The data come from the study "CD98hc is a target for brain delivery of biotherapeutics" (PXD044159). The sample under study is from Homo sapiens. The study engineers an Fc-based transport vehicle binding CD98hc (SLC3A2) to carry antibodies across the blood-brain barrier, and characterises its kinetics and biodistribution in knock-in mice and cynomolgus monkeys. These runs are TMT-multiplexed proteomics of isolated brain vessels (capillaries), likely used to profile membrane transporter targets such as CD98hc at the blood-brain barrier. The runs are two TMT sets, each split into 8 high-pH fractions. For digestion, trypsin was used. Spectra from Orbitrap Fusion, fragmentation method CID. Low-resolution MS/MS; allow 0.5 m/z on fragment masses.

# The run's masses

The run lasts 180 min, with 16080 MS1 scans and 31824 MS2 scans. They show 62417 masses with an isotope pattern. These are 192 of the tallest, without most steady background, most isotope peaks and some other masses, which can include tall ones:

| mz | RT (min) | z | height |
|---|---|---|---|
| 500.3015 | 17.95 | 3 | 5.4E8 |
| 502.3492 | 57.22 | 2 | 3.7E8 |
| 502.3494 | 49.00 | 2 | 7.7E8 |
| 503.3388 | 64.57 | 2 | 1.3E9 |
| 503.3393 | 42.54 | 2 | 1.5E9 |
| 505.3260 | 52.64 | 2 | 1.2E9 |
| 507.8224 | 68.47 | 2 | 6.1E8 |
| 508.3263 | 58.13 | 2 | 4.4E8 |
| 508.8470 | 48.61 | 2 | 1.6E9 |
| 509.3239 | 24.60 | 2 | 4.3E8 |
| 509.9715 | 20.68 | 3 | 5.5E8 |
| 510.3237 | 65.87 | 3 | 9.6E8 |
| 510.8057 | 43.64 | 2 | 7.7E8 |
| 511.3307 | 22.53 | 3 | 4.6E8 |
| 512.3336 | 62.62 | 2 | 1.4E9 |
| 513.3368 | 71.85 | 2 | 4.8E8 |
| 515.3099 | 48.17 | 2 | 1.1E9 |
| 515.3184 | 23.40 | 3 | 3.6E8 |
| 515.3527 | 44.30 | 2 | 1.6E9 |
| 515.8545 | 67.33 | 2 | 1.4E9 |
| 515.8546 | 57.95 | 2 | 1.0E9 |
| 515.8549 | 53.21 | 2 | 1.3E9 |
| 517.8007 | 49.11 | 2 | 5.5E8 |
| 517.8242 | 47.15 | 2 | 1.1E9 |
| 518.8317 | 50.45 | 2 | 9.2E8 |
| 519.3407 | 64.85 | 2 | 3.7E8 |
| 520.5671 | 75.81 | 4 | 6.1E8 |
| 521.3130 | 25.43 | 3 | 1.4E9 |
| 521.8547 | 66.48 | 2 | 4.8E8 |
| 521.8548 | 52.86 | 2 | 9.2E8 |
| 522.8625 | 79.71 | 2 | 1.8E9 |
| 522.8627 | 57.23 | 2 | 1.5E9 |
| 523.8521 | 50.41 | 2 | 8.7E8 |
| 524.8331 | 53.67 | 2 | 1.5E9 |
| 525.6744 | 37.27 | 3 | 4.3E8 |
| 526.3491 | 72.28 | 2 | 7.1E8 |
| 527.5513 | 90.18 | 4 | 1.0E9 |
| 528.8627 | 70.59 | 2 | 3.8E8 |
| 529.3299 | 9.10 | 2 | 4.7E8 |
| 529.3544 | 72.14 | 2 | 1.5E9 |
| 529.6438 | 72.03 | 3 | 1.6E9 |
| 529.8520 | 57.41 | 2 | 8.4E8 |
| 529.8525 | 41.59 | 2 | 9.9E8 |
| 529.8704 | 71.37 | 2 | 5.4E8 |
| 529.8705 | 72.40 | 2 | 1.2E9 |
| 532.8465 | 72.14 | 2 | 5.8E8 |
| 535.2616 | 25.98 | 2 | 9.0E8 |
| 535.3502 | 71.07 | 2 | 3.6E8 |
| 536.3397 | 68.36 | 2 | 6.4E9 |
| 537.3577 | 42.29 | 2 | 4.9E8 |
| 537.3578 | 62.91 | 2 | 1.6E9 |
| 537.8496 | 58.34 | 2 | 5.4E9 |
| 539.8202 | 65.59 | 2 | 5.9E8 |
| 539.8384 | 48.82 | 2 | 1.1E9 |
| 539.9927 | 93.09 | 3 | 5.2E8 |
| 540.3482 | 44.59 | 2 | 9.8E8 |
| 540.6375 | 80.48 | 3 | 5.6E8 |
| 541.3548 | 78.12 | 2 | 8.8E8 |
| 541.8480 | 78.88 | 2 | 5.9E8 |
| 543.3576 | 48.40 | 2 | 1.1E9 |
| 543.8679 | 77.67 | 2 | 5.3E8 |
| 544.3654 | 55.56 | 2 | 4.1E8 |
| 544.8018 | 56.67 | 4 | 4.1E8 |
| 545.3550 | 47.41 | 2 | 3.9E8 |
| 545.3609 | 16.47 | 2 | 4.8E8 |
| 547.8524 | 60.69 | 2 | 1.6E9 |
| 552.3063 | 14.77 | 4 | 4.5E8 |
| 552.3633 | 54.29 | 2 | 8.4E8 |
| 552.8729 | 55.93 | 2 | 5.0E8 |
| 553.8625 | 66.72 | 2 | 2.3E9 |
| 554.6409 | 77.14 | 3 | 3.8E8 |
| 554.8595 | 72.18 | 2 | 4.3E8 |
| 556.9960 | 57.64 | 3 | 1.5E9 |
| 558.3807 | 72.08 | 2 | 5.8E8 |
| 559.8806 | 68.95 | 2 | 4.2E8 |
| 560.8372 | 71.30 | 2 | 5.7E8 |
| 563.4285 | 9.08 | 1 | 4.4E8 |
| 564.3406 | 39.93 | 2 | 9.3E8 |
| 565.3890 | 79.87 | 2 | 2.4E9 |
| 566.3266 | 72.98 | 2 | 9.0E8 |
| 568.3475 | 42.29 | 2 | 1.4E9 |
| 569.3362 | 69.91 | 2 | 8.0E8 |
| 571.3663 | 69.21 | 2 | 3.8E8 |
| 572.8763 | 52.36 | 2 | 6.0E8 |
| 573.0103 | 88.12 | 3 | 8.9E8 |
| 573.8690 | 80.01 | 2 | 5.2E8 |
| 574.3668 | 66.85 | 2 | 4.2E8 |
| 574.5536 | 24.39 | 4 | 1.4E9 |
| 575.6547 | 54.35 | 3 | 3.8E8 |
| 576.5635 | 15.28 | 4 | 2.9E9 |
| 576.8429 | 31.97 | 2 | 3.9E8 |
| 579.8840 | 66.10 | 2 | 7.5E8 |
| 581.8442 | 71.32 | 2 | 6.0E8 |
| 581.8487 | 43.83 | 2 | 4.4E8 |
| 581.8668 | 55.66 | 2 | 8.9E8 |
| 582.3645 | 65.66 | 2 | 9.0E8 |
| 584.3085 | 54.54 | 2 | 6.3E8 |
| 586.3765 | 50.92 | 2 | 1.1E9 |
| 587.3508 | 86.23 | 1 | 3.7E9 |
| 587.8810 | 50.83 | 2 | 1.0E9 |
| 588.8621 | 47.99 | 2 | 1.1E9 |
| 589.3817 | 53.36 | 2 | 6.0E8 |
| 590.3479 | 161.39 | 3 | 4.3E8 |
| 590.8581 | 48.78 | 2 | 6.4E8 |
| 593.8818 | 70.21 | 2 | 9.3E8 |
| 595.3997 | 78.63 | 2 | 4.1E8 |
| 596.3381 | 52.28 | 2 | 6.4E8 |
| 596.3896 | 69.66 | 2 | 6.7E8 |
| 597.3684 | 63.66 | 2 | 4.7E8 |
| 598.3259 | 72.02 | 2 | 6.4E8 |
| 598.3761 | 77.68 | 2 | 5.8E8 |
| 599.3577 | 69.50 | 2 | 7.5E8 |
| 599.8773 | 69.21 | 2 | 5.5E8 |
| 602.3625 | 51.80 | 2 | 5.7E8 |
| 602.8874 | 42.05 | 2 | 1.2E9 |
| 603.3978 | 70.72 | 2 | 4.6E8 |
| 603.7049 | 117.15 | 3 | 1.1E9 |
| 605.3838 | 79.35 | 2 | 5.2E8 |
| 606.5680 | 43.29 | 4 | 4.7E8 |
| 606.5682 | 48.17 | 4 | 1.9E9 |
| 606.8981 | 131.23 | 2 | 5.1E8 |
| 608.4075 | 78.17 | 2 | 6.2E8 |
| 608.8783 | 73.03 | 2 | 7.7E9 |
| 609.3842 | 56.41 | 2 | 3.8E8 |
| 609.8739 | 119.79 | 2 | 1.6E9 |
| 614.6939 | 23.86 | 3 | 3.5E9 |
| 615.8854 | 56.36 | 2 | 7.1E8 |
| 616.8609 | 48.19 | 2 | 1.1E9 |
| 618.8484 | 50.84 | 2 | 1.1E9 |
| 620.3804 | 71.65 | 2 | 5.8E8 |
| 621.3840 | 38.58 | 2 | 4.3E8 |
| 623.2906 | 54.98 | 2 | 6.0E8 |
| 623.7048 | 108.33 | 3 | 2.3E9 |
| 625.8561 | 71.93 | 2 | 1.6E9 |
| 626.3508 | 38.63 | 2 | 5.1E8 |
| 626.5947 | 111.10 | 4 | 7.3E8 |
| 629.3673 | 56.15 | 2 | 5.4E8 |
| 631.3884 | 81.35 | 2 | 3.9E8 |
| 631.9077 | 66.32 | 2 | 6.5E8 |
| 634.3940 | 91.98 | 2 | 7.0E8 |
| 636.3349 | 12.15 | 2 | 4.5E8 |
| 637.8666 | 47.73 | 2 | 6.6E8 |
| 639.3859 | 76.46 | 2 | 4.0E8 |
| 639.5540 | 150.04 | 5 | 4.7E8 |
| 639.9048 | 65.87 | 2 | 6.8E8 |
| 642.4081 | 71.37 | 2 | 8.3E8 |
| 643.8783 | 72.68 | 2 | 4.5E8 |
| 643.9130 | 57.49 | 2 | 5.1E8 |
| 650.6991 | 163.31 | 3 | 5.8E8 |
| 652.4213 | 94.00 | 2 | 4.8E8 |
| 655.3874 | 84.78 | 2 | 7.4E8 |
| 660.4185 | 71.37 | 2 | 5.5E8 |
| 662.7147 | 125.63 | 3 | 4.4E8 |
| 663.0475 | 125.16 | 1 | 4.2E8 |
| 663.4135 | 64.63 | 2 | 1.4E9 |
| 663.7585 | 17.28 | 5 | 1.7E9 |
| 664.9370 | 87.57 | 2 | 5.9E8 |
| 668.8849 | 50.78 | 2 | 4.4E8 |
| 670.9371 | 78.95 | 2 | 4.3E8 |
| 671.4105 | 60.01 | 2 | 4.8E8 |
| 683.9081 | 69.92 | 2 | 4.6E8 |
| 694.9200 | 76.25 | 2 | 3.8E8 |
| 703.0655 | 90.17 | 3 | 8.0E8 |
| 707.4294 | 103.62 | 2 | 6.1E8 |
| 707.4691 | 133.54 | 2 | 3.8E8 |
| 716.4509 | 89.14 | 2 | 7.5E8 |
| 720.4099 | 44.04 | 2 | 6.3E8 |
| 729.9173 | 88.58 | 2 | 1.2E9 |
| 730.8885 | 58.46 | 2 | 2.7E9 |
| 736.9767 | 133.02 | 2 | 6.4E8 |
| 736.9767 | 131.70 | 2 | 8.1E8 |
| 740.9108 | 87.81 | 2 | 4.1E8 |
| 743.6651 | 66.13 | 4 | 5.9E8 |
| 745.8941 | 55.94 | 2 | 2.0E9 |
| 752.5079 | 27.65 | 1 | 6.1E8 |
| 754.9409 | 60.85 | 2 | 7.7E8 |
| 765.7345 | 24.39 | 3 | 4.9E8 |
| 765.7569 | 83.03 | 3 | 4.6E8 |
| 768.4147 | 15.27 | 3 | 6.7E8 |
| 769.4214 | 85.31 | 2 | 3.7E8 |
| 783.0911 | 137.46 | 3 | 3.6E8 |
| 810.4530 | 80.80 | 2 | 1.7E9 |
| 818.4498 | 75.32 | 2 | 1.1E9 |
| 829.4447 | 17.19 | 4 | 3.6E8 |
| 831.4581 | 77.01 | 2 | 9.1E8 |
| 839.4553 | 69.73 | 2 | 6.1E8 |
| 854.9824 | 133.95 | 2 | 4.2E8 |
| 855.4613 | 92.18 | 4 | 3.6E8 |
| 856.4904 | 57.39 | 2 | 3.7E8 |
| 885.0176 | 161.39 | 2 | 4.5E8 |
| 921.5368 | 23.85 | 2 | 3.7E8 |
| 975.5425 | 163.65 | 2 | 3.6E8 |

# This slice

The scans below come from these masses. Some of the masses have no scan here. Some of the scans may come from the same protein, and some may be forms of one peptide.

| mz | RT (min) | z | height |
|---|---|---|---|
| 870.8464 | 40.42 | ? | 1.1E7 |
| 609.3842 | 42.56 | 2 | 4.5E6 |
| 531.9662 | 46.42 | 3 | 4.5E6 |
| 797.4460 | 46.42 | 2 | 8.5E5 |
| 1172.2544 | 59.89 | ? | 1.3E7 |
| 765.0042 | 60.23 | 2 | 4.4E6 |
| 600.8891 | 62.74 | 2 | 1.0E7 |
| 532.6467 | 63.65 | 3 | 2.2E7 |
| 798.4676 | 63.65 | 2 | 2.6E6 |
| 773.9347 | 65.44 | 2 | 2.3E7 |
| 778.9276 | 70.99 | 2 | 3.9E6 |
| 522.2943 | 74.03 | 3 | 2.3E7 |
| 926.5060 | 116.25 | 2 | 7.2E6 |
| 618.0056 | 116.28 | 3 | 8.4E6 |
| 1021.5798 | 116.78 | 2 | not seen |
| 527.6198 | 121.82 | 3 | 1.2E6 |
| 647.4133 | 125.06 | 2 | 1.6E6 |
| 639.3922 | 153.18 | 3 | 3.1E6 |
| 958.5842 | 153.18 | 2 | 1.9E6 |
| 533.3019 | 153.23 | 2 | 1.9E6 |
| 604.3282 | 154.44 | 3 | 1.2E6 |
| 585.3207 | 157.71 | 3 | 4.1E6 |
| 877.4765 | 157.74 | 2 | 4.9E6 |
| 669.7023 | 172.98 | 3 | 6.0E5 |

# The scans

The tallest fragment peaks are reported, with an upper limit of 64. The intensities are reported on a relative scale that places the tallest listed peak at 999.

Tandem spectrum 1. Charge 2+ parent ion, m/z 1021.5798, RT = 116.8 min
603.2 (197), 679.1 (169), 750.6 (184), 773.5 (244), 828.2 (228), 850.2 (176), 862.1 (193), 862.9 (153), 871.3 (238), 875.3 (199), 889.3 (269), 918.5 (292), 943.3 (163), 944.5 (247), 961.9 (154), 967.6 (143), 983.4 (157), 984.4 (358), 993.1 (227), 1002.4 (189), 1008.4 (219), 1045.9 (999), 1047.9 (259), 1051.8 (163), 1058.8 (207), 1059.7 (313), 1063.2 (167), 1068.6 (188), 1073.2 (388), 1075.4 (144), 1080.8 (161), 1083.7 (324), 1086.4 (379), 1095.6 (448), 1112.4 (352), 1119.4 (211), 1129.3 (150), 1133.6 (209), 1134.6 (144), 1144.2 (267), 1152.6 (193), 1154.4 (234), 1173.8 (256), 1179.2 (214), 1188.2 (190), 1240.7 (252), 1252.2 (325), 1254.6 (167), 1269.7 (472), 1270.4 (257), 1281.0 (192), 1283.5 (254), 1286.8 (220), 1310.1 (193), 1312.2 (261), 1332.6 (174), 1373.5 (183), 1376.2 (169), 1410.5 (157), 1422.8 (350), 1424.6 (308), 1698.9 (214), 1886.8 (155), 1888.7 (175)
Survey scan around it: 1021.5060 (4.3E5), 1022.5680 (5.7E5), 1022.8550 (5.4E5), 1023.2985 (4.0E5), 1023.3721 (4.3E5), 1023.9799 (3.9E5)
Fragment ions: y6 (773.5), y9 (1059.7), y12 (1422.8), b7 (983.4), b10 (1269.7)
First choice: (+229.16)-DGMSHLIQSAGLGGLK(+229.16) (prob. 0.90)
Protein: Solute carrier family 12 member 7 (SLC12A7, Q9Y666)

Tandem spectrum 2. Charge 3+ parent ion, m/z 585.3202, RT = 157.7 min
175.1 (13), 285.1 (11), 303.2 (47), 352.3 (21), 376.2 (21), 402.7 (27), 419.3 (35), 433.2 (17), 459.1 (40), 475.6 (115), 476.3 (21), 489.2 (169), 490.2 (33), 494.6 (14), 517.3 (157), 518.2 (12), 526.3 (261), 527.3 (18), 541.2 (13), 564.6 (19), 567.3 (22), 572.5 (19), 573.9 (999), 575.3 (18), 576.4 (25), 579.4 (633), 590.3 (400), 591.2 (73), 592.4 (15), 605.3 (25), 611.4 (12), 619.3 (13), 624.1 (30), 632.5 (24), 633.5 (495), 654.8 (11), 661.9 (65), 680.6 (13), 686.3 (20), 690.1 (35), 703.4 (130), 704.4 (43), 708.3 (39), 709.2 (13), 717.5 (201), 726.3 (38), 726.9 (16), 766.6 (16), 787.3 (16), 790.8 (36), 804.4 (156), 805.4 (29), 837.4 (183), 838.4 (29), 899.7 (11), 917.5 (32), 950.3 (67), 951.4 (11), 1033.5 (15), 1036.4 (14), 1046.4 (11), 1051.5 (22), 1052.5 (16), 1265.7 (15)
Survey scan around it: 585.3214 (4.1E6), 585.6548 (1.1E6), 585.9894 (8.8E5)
Fragment ions: y2 (303.2), y3 (489.2), y4 (590.3), y5 (703.4), y5^2 (352.3), y6 (804.4), y6^2 (402.7), y7 (917.5), y7^2 (459.1), b4 (708.3), b5 (837.4), b6 (950.3), b6^2 (475.6), b7 (1051.5), b7^2 (526.3), b9 (1265.7), b9^2 (633.5), b10^2 (726.3), y5-17 (686.3), b7-18^2 (517.3), b8-18^2 (573.9), b10-18^2 (717.5), precursor-18^3 (579.4), y3 13C (490.2), y4 13C (591.2), y5 13C (704.4), b4 13C (709.2), y6 13C (805.4), b5 13C (838.4), b6 13C (951.4), b7 13C (1052.5)
First choice: (+229.16)-FYPAEITLTWQR (prob. 0.99)
Protein: HLA class I histocompatibility antigen, A alpha chain (HLA-A, P04439) (or a close relative)

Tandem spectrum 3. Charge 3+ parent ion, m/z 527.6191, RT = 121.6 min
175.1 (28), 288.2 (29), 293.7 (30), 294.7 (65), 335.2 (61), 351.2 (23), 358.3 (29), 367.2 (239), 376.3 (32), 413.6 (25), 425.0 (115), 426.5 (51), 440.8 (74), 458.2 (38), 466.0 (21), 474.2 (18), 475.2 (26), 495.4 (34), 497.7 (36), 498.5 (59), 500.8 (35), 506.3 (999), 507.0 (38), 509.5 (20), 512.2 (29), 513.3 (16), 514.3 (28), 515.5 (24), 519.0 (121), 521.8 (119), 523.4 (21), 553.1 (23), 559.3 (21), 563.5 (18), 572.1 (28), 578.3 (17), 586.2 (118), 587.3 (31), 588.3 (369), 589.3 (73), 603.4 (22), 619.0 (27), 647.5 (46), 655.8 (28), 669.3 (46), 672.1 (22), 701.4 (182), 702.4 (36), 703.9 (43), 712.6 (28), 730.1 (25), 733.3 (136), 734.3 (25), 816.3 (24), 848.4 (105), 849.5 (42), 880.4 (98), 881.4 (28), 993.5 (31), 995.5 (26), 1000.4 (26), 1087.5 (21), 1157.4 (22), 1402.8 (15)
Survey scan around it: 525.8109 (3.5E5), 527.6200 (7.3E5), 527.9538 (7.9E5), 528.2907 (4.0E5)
Fragment ions: y1 (175.1), y2 (288.2), y4 (588.3), y4^2 (294.7), y5 (701.4), y5^2 (351.2), y6 (848.4), y6^2 (425.0), y7 (995.5), y9^2 (619.0), b2 (458.2), b3 (586.2), b4 (733.3), b4^2 (367.2), b5 (880.4), b5^2 (440.8), b6 (993.5), b9^2 (703.9), precursor-18^3 (521.8), b3 13C (587.3), y4 13C (589.3), y5 13C (702.4), b4 13C (734.3), y6 13C (849.5), b5 13C (881.4)
First choice: (+229.16)-DLQM(+15.99)FLYHLR (prob. 0.99)
Protein: Solute carrier family 12 member 7 (SLC12A7, Q9Y666)

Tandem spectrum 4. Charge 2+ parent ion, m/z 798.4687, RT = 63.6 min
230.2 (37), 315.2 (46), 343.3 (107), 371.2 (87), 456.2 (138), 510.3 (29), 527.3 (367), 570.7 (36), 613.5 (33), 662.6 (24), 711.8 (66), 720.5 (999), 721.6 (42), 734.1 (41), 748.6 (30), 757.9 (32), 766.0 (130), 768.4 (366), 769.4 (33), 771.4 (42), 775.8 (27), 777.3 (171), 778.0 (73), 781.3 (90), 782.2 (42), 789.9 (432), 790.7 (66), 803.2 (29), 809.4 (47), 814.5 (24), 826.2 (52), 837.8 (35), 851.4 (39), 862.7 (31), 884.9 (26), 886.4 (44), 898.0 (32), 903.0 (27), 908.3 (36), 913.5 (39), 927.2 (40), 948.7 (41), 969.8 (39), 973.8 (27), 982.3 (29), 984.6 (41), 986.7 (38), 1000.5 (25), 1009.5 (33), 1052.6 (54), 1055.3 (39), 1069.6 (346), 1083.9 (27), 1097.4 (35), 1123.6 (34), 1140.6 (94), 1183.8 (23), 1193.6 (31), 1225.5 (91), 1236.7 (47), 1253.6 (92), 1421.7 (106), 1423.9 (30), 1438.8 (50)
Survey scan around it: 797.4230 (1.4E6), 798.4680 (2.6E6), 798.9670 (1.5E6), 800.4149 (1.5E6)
Fragment ions: y3 (371.2), y10 (1140.6), y10^2 (570.7), y11 (1253.6), b1 (343.3), b2 (456.2), b6 (809.4), b9 (1225.5), b11 (1421.7), y10-17 (1123.6), y11-17 (1236.7), a1 (315.2), a6 (781.3), y4 or b3 (527.3), y9 or b8 (1069.6), precursor-18^2 (789.9)
First choice: (+229.16)-IIAPANMERPVR (prob. 0.99)
Protein: Abl interactor 1 (ABI1, Q8IZP0)

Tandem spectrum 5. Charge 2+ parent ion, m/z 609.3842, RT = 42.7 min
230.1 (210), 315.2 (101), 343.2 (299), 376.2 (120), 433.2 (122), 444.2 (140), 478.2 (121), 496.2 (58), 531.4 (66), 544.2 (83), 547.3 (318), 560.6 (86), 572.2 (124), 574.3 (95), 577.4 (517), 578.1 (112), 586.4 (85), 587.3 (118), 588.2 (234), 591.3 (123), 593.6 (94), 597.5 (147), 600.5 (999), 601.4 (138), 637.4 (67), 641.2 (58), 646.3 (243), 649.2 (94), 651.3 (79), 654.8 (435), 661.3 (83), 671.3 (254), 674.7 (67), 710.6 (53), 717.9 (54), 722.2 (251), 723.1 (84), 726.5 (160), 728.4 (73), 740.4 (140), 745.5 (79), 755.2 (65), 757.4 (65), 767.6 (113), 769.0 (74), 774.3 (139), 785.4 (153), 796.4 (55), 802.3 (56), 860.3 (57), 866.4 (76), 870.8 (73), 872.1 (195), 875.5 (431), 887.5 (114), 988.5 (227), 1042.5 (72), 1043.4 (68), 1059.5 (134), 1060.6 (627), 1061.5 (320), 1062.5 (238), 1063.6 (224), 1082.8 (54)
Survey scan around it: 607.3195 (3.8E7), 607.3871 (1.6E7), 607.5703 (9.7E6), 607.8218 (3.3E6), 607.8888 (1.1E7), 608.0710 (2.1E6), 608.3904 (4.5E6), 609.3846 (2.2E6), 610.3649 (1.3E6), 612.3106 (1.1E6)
Fragment ions: y1 (376.2), y2 (433.2), y3 (547.3), y4 (646.3), y5 (774.3), y6 (875.5), b1 (343.2), b2 (444.2), b3 (572.2), b4 (671.3), b5 (785.4), a1 (315.2), precursor-18^2 (600.5)
First choice: (+229.16)-LTQVNGK(+229.16) (prob. 0.99)
Protein: [Pyruvate dehydrogenase (acetyl-transferring)] kinase isozyme 4, mitochondrial (PDK4, Q16654)

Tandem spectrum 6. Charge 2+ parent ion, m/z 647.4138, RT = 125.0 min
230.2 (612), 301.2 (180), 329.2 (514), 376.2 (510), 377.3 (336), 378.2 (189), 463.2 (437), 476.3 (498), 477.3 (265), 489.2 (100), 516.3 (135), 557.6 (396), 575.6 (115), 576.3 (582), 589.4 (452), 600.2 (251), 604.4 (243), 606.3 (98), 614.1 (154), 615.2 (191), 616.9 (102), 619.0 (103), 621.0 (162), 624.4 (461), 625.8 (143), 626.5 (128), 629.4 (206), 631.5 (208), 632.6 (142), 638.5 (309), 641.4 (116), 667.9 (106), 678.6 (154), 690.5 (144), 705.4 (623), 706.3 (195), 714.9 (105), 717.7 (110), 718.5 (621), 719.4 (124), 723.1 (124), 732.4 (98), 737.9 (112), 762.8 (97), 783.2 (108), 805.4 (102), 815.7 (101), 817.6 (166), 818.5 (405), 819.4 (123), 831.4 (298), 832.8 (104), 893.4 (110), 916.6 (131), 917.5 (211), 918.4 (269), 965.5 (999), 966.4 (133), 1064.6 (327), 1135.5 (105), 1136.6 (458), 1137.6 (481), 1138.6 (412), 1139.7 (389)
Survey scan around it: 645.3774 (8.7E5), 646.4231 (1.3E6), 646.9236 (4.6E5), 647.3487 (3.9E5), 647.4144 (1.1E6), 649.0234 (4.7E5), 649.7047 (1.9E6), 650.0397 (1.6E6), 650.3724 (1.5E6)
Fragment ions: y1 (376.2), y2 (463.2), y3 (576.3), y4 (705.4), y5 (818.5), y6 (965.5), b1 (329.2), b2 (476.3), b3 (589.4), b4 (718.5), b5 (831.4), b6 (918.4), a1 (301.2), precursor-18^2 (638.5), y4 13C (706.3), b4 13C (719.4), y5 13C (819.4), y6 13C (966.4)
First choice: (+229.16)-VFLELSK(+229.16) (prob. 0.99)
Protein: ABC-type organic anion transporter ABCA8 (ABCA8, O94911) (or a close relative)

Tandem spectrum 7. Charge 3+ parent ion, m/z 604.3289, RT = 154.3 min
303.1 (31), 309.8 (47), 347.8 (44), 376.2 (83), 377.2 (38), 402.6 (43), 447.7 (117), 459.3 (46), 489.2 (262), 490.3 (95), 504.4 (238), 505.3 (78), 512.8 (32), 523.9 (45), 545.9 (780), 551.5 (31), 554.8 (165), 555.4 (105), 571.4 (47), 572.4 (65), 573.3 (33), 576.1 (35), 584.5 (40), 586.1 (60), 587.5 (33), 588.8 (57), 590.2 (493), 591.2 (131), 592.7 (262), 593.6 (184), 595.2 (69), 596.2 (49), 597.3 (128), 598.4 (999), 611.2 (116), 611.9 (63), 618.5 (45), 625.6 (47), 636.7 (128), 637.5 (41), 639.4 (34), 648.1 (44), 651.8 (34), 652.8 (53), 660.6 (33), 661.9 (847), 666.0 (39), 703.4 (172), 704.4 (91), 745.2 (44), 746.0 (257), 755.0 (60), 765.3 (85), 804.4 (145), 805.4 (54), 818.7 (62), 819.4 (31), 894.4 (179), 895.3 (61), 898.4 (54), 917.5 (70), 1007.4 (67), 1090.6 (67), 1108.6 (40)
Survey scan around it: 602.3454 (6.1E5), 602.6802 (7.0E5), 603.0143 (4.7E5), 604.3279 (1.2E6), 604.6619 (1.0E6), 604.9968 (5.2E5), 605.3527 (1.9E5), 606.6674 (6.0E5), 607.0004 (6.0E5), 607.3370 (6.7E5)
Against scan 2, the neutral mass is about 57.03 Da heavier. Recurring here: that scan's y2, y3, y4, y5, y6, y6^2, y7 and y7^2. Moved by the same mass, divided by the ion's charge: scan 2's b4 to 765.3 (b5 here), b5 to 894.4 (b6 here), b6 to 1007.4 (b7 here), b6^2 to 504.4 (b7^2 here), b7 to 1108.6 (b8 here).
Fragment ions: y2 (303.1), y3 (489.2), y4 (590.2), y5 (703.4), y6 (804.4), y6^2 (402.6), y7 (917.5), y7^2 (459.3), y8^2 (523.9), b3 (597.3), b5 (765.3), b6 (894.4), b6^2 (447.7), b7 (1007.4), b7^2 (504.4), b8 (1108.6), b8^2 (554.8), b9^2 (611.2), b10^2 (661.9), b8-18^2 (545.9), b11-18^2 (746.0), precursor-18^3 (598.4), y3 13C (490.3), y4 13C (591.2), y5 13C (704.4), y6 13C (805.4), b6 13C (895.3)
First choice: (+229.16)-GFYPAEITLTWQR (prob. 0.99)
Protein: HLA class I histocompatibility antigen, A alpha chain (HLA-A, P04439) (or a close relative)

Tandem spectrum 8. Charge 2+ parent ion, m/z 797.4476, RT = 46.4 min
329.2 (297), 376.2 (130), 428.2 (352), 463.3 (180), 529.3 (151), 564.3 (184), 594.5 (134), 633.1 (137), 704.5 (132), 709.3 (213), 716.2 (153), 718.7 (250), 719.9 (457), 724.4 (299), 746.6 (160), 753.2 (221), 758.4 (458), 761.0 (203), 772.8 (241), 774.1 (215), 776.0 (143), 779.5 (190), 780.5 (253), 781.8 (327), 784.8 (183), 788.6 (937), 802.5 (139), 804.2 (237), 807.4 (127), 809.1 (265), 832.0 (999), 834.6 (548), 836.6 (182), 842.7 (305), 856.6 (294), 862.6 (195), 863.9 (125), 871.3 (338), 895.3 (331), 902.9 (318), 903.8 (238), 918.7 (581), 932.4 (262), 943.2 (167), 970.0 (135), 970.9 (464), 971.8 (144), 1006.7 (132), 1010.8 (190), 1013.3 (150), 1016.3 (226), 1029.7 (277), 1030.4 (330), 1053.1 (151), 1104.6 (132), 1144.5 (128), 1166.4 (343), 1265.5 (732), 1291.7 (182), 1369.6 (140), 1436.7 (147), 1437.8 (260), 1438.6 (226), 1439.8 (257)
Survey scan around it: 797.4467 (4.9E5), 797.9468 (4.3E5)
Fragment ions: y1 (376.2), y2 (463.3), y3 (564.3), y5 (758.4), y8 (1166.4), y9 (1265.5), b1 (329.2), b2 (428.2), b3 (529.3), b7 (1030.4), precursor-18^2 (788.6)
First choice: (+229.16)-VVTFC(+57.02)GHTSK(+229.16) (prob. 0.99)
Protein: Complement C1q subcomponent subunit C (C1QC, P02747)

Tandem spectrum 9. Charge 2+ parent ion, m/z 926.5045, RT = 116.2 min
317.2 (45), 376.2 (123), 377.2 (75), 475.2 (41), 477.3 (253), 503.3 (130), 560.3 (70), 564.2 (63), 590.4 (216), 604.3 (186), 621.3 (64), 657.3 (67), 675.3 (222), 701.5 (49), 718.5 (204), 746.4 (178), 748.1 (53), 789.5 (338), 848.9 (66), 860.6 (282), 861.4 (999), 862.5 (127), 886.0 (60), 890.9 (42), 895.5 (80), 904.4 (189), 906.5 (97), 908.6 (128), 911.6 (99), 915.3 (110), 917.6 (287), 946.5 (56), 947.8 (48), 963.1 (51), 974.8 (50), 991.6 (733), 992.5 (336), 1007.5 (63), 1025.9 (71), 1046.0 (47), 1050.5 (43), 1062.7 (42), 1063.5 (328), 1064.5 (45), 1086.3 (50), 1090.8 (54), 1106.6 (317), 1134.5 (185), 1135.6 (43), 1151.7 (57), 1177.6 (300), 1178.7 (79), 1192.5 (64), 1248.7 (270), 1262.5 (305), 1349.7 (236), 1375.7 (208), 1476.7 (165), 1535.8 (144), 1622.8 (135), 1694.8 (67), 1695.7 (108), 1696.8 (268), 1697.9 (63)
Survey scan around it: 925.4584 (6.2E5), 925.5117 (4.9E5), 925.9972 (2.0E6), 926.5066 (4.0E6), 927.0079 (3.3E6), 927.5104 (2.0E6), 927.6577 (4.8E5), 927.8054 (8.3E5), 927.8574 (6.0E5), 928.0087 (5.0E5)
Fragment ions: y1 (376.2), y2 (477.3), y3 (590.4), y4 (718.5), y5 (789.5), y6 (860.6), y7 (991.6), y8 (1106.6), y9 (1177.6), y10 (1248.7), y11 (1349.7), y12 (1535.8), b1 (317.2), b2 (503.3), b3 (604.3), b4 (675.3), b5 (746.4), b6 (861.4), b8 (1063.5), b9 (1134.5), b10 (1262.5), b11 (1375.7), b12 (1476.7), y4-17 (701.5), b4-18 (657.3), a2 (475.2), precursor-18^2 (917.6), b6 13C (862.5), b8 13C (1064.5), b9 13C (1135.6), y9 13C (1178.7)
First choice: (+229.16)-SWTAADMAAQITK(+229.16) (prob. 0.99)
Protein: HLA class I histocompatibility antigen, A alpha chain (HLA-A, P04439) (or a close relative)

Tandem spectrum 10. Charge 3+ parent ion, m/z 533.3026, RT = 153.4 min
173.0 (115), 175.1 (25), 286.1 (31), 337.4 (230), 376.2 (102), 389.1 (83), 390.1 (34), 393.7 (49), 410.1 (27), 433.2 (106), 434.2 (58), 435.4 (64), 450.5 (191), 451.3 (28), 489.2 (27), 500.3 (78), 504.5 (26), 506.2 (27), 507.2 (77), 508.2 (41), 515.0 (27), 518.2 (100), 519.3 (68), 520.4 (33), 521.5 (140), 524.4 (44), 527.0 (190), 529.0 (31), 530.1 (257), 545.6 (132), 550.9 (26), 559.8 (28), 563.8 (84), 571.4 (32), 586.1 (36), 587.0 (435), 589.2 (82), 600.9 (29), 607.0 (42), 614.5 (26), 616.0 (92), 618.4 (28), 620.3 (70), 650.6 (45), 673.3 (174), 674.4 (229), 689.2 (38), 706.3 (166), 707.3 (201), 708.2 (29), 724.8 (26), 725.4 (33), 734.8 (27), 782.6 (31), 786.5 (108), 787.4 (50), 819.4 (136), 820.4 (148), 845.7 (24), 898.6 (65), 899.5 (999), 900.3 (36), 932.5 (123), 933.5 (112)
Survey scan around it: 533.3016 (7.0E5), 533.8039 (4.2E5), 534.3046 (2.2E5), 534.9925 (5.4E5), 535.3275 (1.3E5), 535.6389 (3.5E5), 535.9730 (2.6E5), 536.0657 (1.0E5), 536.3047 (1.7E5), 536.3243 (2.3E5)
Fragment ions: no assignments
First choice: not identified

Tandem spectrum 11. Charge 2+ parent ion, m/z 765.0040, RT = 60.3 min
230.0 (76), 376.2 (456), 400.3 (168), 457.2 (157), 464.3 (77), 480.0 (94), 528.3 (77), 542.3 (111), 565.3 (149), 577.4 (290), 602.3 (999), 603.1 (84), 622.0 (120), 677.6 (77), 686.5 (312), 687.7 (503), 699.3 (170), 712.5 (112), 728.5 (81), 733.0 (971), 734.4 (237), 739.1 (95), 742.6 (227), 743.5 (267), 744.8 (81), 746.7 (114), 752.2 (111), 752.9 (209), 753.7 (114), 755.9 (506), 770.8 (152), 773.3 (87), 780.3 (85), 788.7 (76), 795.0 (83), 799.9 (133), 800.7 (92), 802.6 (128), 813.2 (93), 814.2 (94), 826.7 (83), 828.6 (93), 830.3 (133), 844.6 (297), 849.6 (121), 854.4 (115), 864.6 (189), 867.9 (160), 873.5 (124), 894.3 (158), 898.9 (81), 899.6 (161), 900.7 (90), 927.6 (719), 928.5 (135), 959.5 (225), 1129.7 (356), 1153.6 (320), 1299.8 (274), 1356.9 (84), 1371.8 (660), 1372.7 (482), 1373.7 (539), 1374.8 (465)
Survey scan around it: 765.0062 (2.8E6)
Fragment ions: y1 (376.2), y3 (602.3), y4 (959.5), y6 (1129.7), y6^2 (565.3), y7^2 (622.0), b2 (400.3), b3 (457.2), b5 (927.6), b5^2 (464.3), b7 (1153.6), b7^2 (577.4), a4 (542.3), a5 (899.6), precursor-18^2 (755.9), b5 13C (928.5)
First choice: (+229.16)-GLGLK(+229.16)PEK(+229.16) (prob. 0.99)
Protein: Lysophosphatidylcholine acyltransferase 1 (LPCAT1, Q8NF37)

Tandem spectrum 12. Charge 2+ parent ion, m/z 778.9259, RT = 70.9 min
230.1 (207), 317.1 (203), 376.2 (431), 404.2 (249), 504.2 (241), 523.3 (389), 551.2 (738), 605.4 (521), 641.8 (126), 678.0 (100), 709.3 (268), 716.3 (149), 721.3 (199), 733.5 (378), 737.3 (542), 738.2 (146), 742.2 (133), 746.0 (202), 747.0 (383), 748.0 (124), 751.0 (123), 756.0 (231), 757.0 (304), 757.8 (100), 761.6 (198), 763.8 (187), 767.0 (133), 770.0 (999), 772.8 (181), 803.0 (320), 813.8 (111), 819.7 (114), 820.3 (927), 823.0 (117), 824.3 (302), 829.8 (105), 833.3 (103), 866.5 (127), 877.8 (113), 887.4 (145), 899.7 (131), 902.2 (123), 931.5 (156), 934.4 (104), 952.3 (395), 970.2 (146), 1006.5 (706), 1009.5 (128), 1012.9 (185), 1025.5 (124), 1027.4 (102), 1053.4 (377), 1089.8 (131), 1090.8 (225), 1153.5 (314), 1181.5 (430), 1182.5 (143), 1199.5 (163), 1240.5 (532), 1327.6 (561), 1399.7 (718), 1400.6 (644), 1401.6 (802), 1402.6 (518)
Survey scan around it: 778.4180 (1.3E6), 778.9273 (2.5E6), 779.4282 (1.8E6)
Fragment ions: y2 (504.2), y3 (605.4), y4 (733.5), y5 (820.3), y6 (1006.5), y7 (1153.5), y8 (1240.5), b1 (317.1), b2 (404.2), b3 (551.2), b4 (737.3), b5 (824.3), b6 (952.3), b7 (1053.4), b8 (1181.5), b6-18 (934.4), a3 (523.3), a4 (709.3), a7 (1025.5), y1 or a2 (376.2), precursor-18^2 (770.0), b4 13C (738.2), b8 13C (1182.5)
First choice: (+229.16)-SSFWSQTQK(+229.16) (prob. 0.99)
Protein: ABC-type organic anion transporter ABCA8 (ABCA8, O94911)

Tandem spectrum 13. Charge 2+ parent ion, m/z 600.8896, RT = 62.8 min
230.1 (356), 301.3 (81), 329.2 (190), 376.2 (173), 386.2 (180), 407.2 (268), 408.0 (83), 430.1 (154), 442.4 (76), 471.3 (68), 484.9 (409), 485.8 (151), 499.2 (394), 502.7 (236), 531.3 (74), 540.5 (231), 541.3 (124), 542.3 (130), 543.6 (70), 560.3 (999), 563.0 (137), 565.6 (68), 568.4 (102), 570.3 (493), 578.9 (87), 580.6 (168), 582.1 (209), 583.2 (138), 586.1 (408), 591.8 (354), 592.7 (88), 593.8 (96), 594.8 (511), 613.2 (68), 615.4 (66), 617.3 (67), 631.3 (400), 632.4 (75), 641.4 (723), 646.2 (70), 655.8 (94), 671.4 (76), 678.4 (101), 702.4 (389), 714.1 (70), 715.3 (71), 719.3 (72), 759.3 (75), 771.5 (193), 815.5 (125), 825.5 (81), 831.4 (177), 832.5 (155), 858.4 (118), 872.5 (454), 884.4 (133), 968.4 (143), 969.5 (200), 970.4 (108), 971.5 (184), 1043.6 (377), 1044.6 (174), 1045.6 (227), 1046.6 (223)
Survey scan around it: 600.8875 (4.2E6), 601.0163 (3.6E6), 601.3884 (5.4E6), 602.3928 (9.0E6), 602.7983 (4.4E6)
Fragment ions: y1 (376.2), y3 (560.3), y4 (631.3), y5 (702.4), y6 (815.5), y7 (872.5), b1 (329.2), b2 (386.2), b3 (499.2), b4 (570.3), b5 (641.4), b7 (825.5), a1 (301.3), a3 (471.3), y3-18 or a4 (542.3), precursor-18^2 (591.8), y4 13C (632.4)
First choice: (+229.16)-VGLAAPSK(+229.16) (prob. 0.99)
Protein: Periaxin (PRX, Q9BXM0)

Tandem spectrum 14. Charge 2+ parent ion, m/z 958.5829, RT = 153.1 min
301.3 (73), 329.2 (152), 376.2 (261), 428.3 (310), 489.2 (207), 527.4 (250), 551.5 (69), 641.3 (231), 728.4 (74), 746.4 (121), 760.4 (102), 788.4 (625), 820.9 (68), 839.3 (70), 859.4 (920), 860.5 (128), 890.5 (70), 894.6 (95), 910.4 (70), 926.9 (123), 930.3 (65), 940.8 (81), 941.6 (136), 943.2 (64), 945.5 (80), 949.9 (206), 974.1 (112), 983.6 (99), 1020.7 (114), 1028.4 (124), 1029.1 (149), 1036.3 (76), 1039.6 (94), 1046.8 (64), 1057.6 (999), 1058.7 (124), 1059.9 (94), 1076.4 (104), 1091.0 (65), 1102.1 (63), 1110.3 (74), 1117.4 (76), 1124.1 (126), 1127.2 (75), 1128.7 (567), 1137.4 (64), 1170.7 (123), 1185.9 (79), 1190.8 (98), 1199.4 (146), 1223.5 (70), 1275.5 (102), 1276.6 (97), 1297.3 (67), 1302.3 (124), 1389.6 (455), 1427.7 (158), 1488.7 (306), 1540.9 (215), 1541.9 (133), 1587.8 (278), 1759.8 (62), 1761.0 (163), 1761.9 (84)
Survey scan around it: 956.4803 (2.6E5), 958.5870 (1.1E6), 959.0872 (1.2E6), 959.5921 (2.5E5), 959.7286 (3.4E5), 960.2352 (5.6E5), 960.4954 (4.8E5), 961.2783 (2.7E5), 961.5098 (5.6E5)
Fragment ions: y1 (376.2), y2 (489.2), y4 (746.4), y7 (1057.6), y8 (1128.7), y9 (1275.5), y10 (1389.6), y11 (1488.7), y12 (1587.8), b1 (329.2), b2 (428.3), b3 (527.4), b4 (641.3), b5 (788.4), b9 (1170.7), b11 (1427.7), b12 (1540.9), y4-18 (728.4), a1 (301.3), a5 (760.4), y5 or b6 (859.4), b8-18 or y7-18 (1039.6), precursor-18^2 (949.9), y7 13C (1058.7), y9 13C (1276.6), b12 13C (1541.9)
First choice: (+229.16)-VVVNFAPTIQEIK(+229.16) (prob. 0.99)
Protein: Neuronal growth regulator 1 (NEGR1, Q7Z3B1)

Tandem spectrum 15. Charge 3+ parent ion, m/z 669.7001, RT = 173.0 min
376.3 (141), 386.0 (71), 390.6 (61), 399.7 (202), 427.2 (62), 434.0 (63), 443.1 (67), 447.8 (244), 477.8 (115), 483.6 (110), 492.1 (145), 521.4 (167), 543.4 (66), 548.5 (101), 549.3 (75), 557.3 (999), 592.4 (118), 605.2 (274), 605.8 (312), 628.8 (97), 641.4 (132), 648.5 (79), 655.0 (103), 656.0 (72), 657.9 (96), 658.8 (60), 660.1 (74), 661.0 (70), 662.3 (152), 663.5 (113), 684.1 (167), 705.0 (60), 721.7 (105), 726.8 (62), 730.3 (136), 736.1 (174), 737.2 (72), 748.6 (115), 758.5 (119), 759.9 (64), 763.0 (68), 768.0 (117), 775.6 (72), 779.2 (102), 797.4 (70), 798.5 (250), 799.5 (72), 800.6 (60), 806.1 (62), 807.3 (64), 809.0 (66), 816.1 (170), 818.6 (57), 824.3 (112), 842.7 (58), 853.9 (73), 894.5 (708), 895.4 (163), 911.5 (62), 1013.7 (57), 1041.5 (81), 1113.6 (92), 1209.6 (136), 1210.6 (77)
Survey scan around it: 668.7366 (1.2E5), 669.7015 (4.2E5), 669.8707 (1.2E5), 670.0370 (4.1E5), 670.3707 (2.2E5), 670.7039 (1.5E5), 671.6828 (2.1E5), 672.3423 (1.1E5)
Fragment ions: y6 (684.1), y7 (797.4), y8 (894.5), y8^2 (447.8), y9 (1041.5), y9^2 (521.4), y11 (1209.6), y11^2 (605.2), b5 (798.5), b7^2 (483.6), b8 (1113.6), b11^2 (736.1), y14-18^2 (768.0), a2 (427.2), b8-18^2 or y10-17^2 (548.5), b10^2 or y12^2 (662.3), b12^2 or y7-18 (779.2), b5 13C (799.5)
First choice: K(+229.16)PDDLPAFPLFSAFGR (prob. 0.90)
Protein: Choline transporter-like protein 2 (SLC44A2, Q8IWA5)

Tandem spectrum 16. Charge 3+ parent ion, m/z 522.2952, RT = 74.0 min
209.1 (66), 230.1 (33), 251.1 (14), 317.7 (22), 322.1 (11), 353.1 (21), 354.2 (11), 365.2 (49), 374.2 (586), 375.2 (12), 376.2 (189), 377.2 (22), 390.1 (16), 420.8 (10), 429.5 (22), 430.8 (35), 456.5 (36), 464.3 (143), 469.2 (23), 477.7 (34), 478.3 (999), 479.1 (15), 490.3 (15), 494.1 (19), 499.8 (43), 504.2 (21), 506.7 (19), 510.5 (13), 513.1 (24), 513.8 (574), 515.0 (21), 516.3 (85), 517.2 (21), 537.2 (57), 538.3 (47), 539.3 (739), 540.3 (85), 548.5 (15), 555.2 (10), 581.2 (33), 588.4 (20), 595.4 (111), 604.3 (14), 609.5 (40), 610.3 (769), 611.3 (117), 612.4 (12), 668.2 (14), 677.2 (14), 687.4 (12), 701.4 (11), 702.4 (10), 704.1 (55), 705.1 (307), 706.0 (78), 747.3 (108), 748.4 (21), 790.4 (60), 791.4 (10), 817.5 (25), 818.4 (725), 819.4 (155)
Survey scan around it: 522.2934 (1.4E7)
Fragment ions: y1 (376.2), y2 (539.3), y3 (610.3), y4 (747.3), y4^2 (374.2), y5^2 (430.8), b2 (537.2), b4 (705.1), b4^2 (353.1), b5 (818.4), b6^2 (478.3), b7^2 (513.8), b8^2 (595.4), precursor-18^3 (516.3), y1 13C (377.2), y2 13C (540.3), y3 13C (611.3), b4 13C (706.0), y4 13C (748.4), b5 13C (819.4)
First choice: (+229.16)-C(+57.02)FPAIHAYK(+229.16) (prob. 0.99)
Protein: Choline transporter-like protein 2 (SLC44A2, Q8IWA5)

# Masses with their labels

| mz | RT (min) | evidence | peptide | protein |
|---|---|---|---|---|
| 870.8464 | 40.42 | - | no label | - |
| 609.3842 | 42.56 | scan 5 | (+229.16)-LTQVNGK(+229.16) | PDK4 |
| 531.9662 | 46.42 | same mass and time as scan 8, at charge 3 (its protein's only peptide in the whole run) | (+229.16)-VVTFC(+57.02)GHTSK(+229.16) | C1QC (rests on one peptide) |
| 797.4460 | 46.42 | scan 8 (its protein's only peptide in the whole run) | (+229.16)-VVTFC(+57.02)GHTSK(+229.16) | C1QC (rests on one peptide) |
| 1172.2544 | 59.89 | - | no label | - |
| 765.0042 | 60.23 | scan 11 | (+229.16)-GLGLK(+229.16)PEK(+229.16) | LPCAT1 |
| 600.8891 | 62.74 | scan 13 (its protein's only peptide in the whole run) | (+229.16)-VGLAAPSK(+229.16) | PRX (rests on one peptide) |
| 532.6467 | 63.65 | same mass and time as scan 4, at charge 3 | (+229.16)-IIAPANMERPVR | ABI1 |
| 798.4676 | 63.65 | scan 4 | (+229.16)-IIAPANMERPVR | ABI1 |
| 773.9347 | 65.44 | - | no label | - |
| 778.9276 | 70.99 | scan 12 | (+229.16)-SSFWSQTQK(+229.16) | ABCA8 |
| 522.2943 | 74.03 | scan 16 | (+229.16)-C(+57.02)FPAIHAYK(+229.16) | SLC44A2 |
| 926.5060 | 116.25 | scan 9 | (+229.16)-SWTAADMAAQITK(+229.16) | HLA-A (or a close relative) |
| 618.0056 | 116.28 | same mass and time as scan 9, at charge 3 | (+229.16)-SWTAADMAAQITK(+229.16) | HLA-A (or a close relative) |
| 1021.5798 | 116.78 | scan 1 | (+229.16)-DGMSHLIQSAGLGGLK(+229.16) | SLC12A7 |
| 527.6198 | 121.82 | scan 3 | (+229.16)-DLQM(+15.99)FLYHLR | SLC12A7 |
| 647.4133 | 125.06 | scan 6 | (+229.16)-VFLELSK(+229.16) | ABCA8 (or a close relative) |
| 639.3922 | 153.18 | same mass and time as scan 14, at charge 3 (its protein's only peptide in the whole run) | (+229.16)-VVVNFAPTIQEIK(+229.16) | NEGR1 (rests on one peptide) |
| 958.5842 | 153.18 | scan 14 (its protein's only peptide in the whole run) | (+229.16)-VVVNFAPTIQEIK(+229.16) | NEGR1 (rests on one peptide) |
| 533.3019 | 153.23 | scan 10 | no label | - |
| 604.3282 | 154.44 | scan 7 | (+229.16)-GFYPAEITLTWQR | HLA-A (or a close relative) |
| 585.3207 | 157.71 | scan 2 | (+229.16)-FYPAEITLTWQR | HLA-A (or a close relative) |
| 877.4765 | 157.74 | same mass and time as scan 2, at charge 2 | (+229.16)-FYPAEITLTWQR | HLA-A (or a close relative) |
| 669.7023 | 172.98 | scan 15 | K(+229.16)PDDLPAFPLFSAFGR | SLC44A2 |

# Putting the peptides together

- Scans 1 and 3: 2 peptides of Solute carrier family 12 member 7 (SLC12A7, Q9Y666). These scans cover residues 772-787 and 894-903 of its 1083 residues.
- Scans 2, 7 and 9: 3 peptides of HLA class I histocompatibility antigen, A alpha chain (HLA-A, P04439). These scans cover residues 156-168 and 231-243 of its 365 residues. Each could also come from a close relative.
- Scans 6 and 12: 2 peptides of ABC-type organic anion transporter ABCA8 (ABCA8, O94911). These scans cover residues 439-447 and 1590-1596 of its 1621 residues. 1 of the peptides could also come from a close relative.
- Scans 15 and 16: 2 peptides of Choline transporter-like protein 2 (SLC44A2, Q8IWA5). These scans cover residues 172-180 and 481-496 of its 706 residues.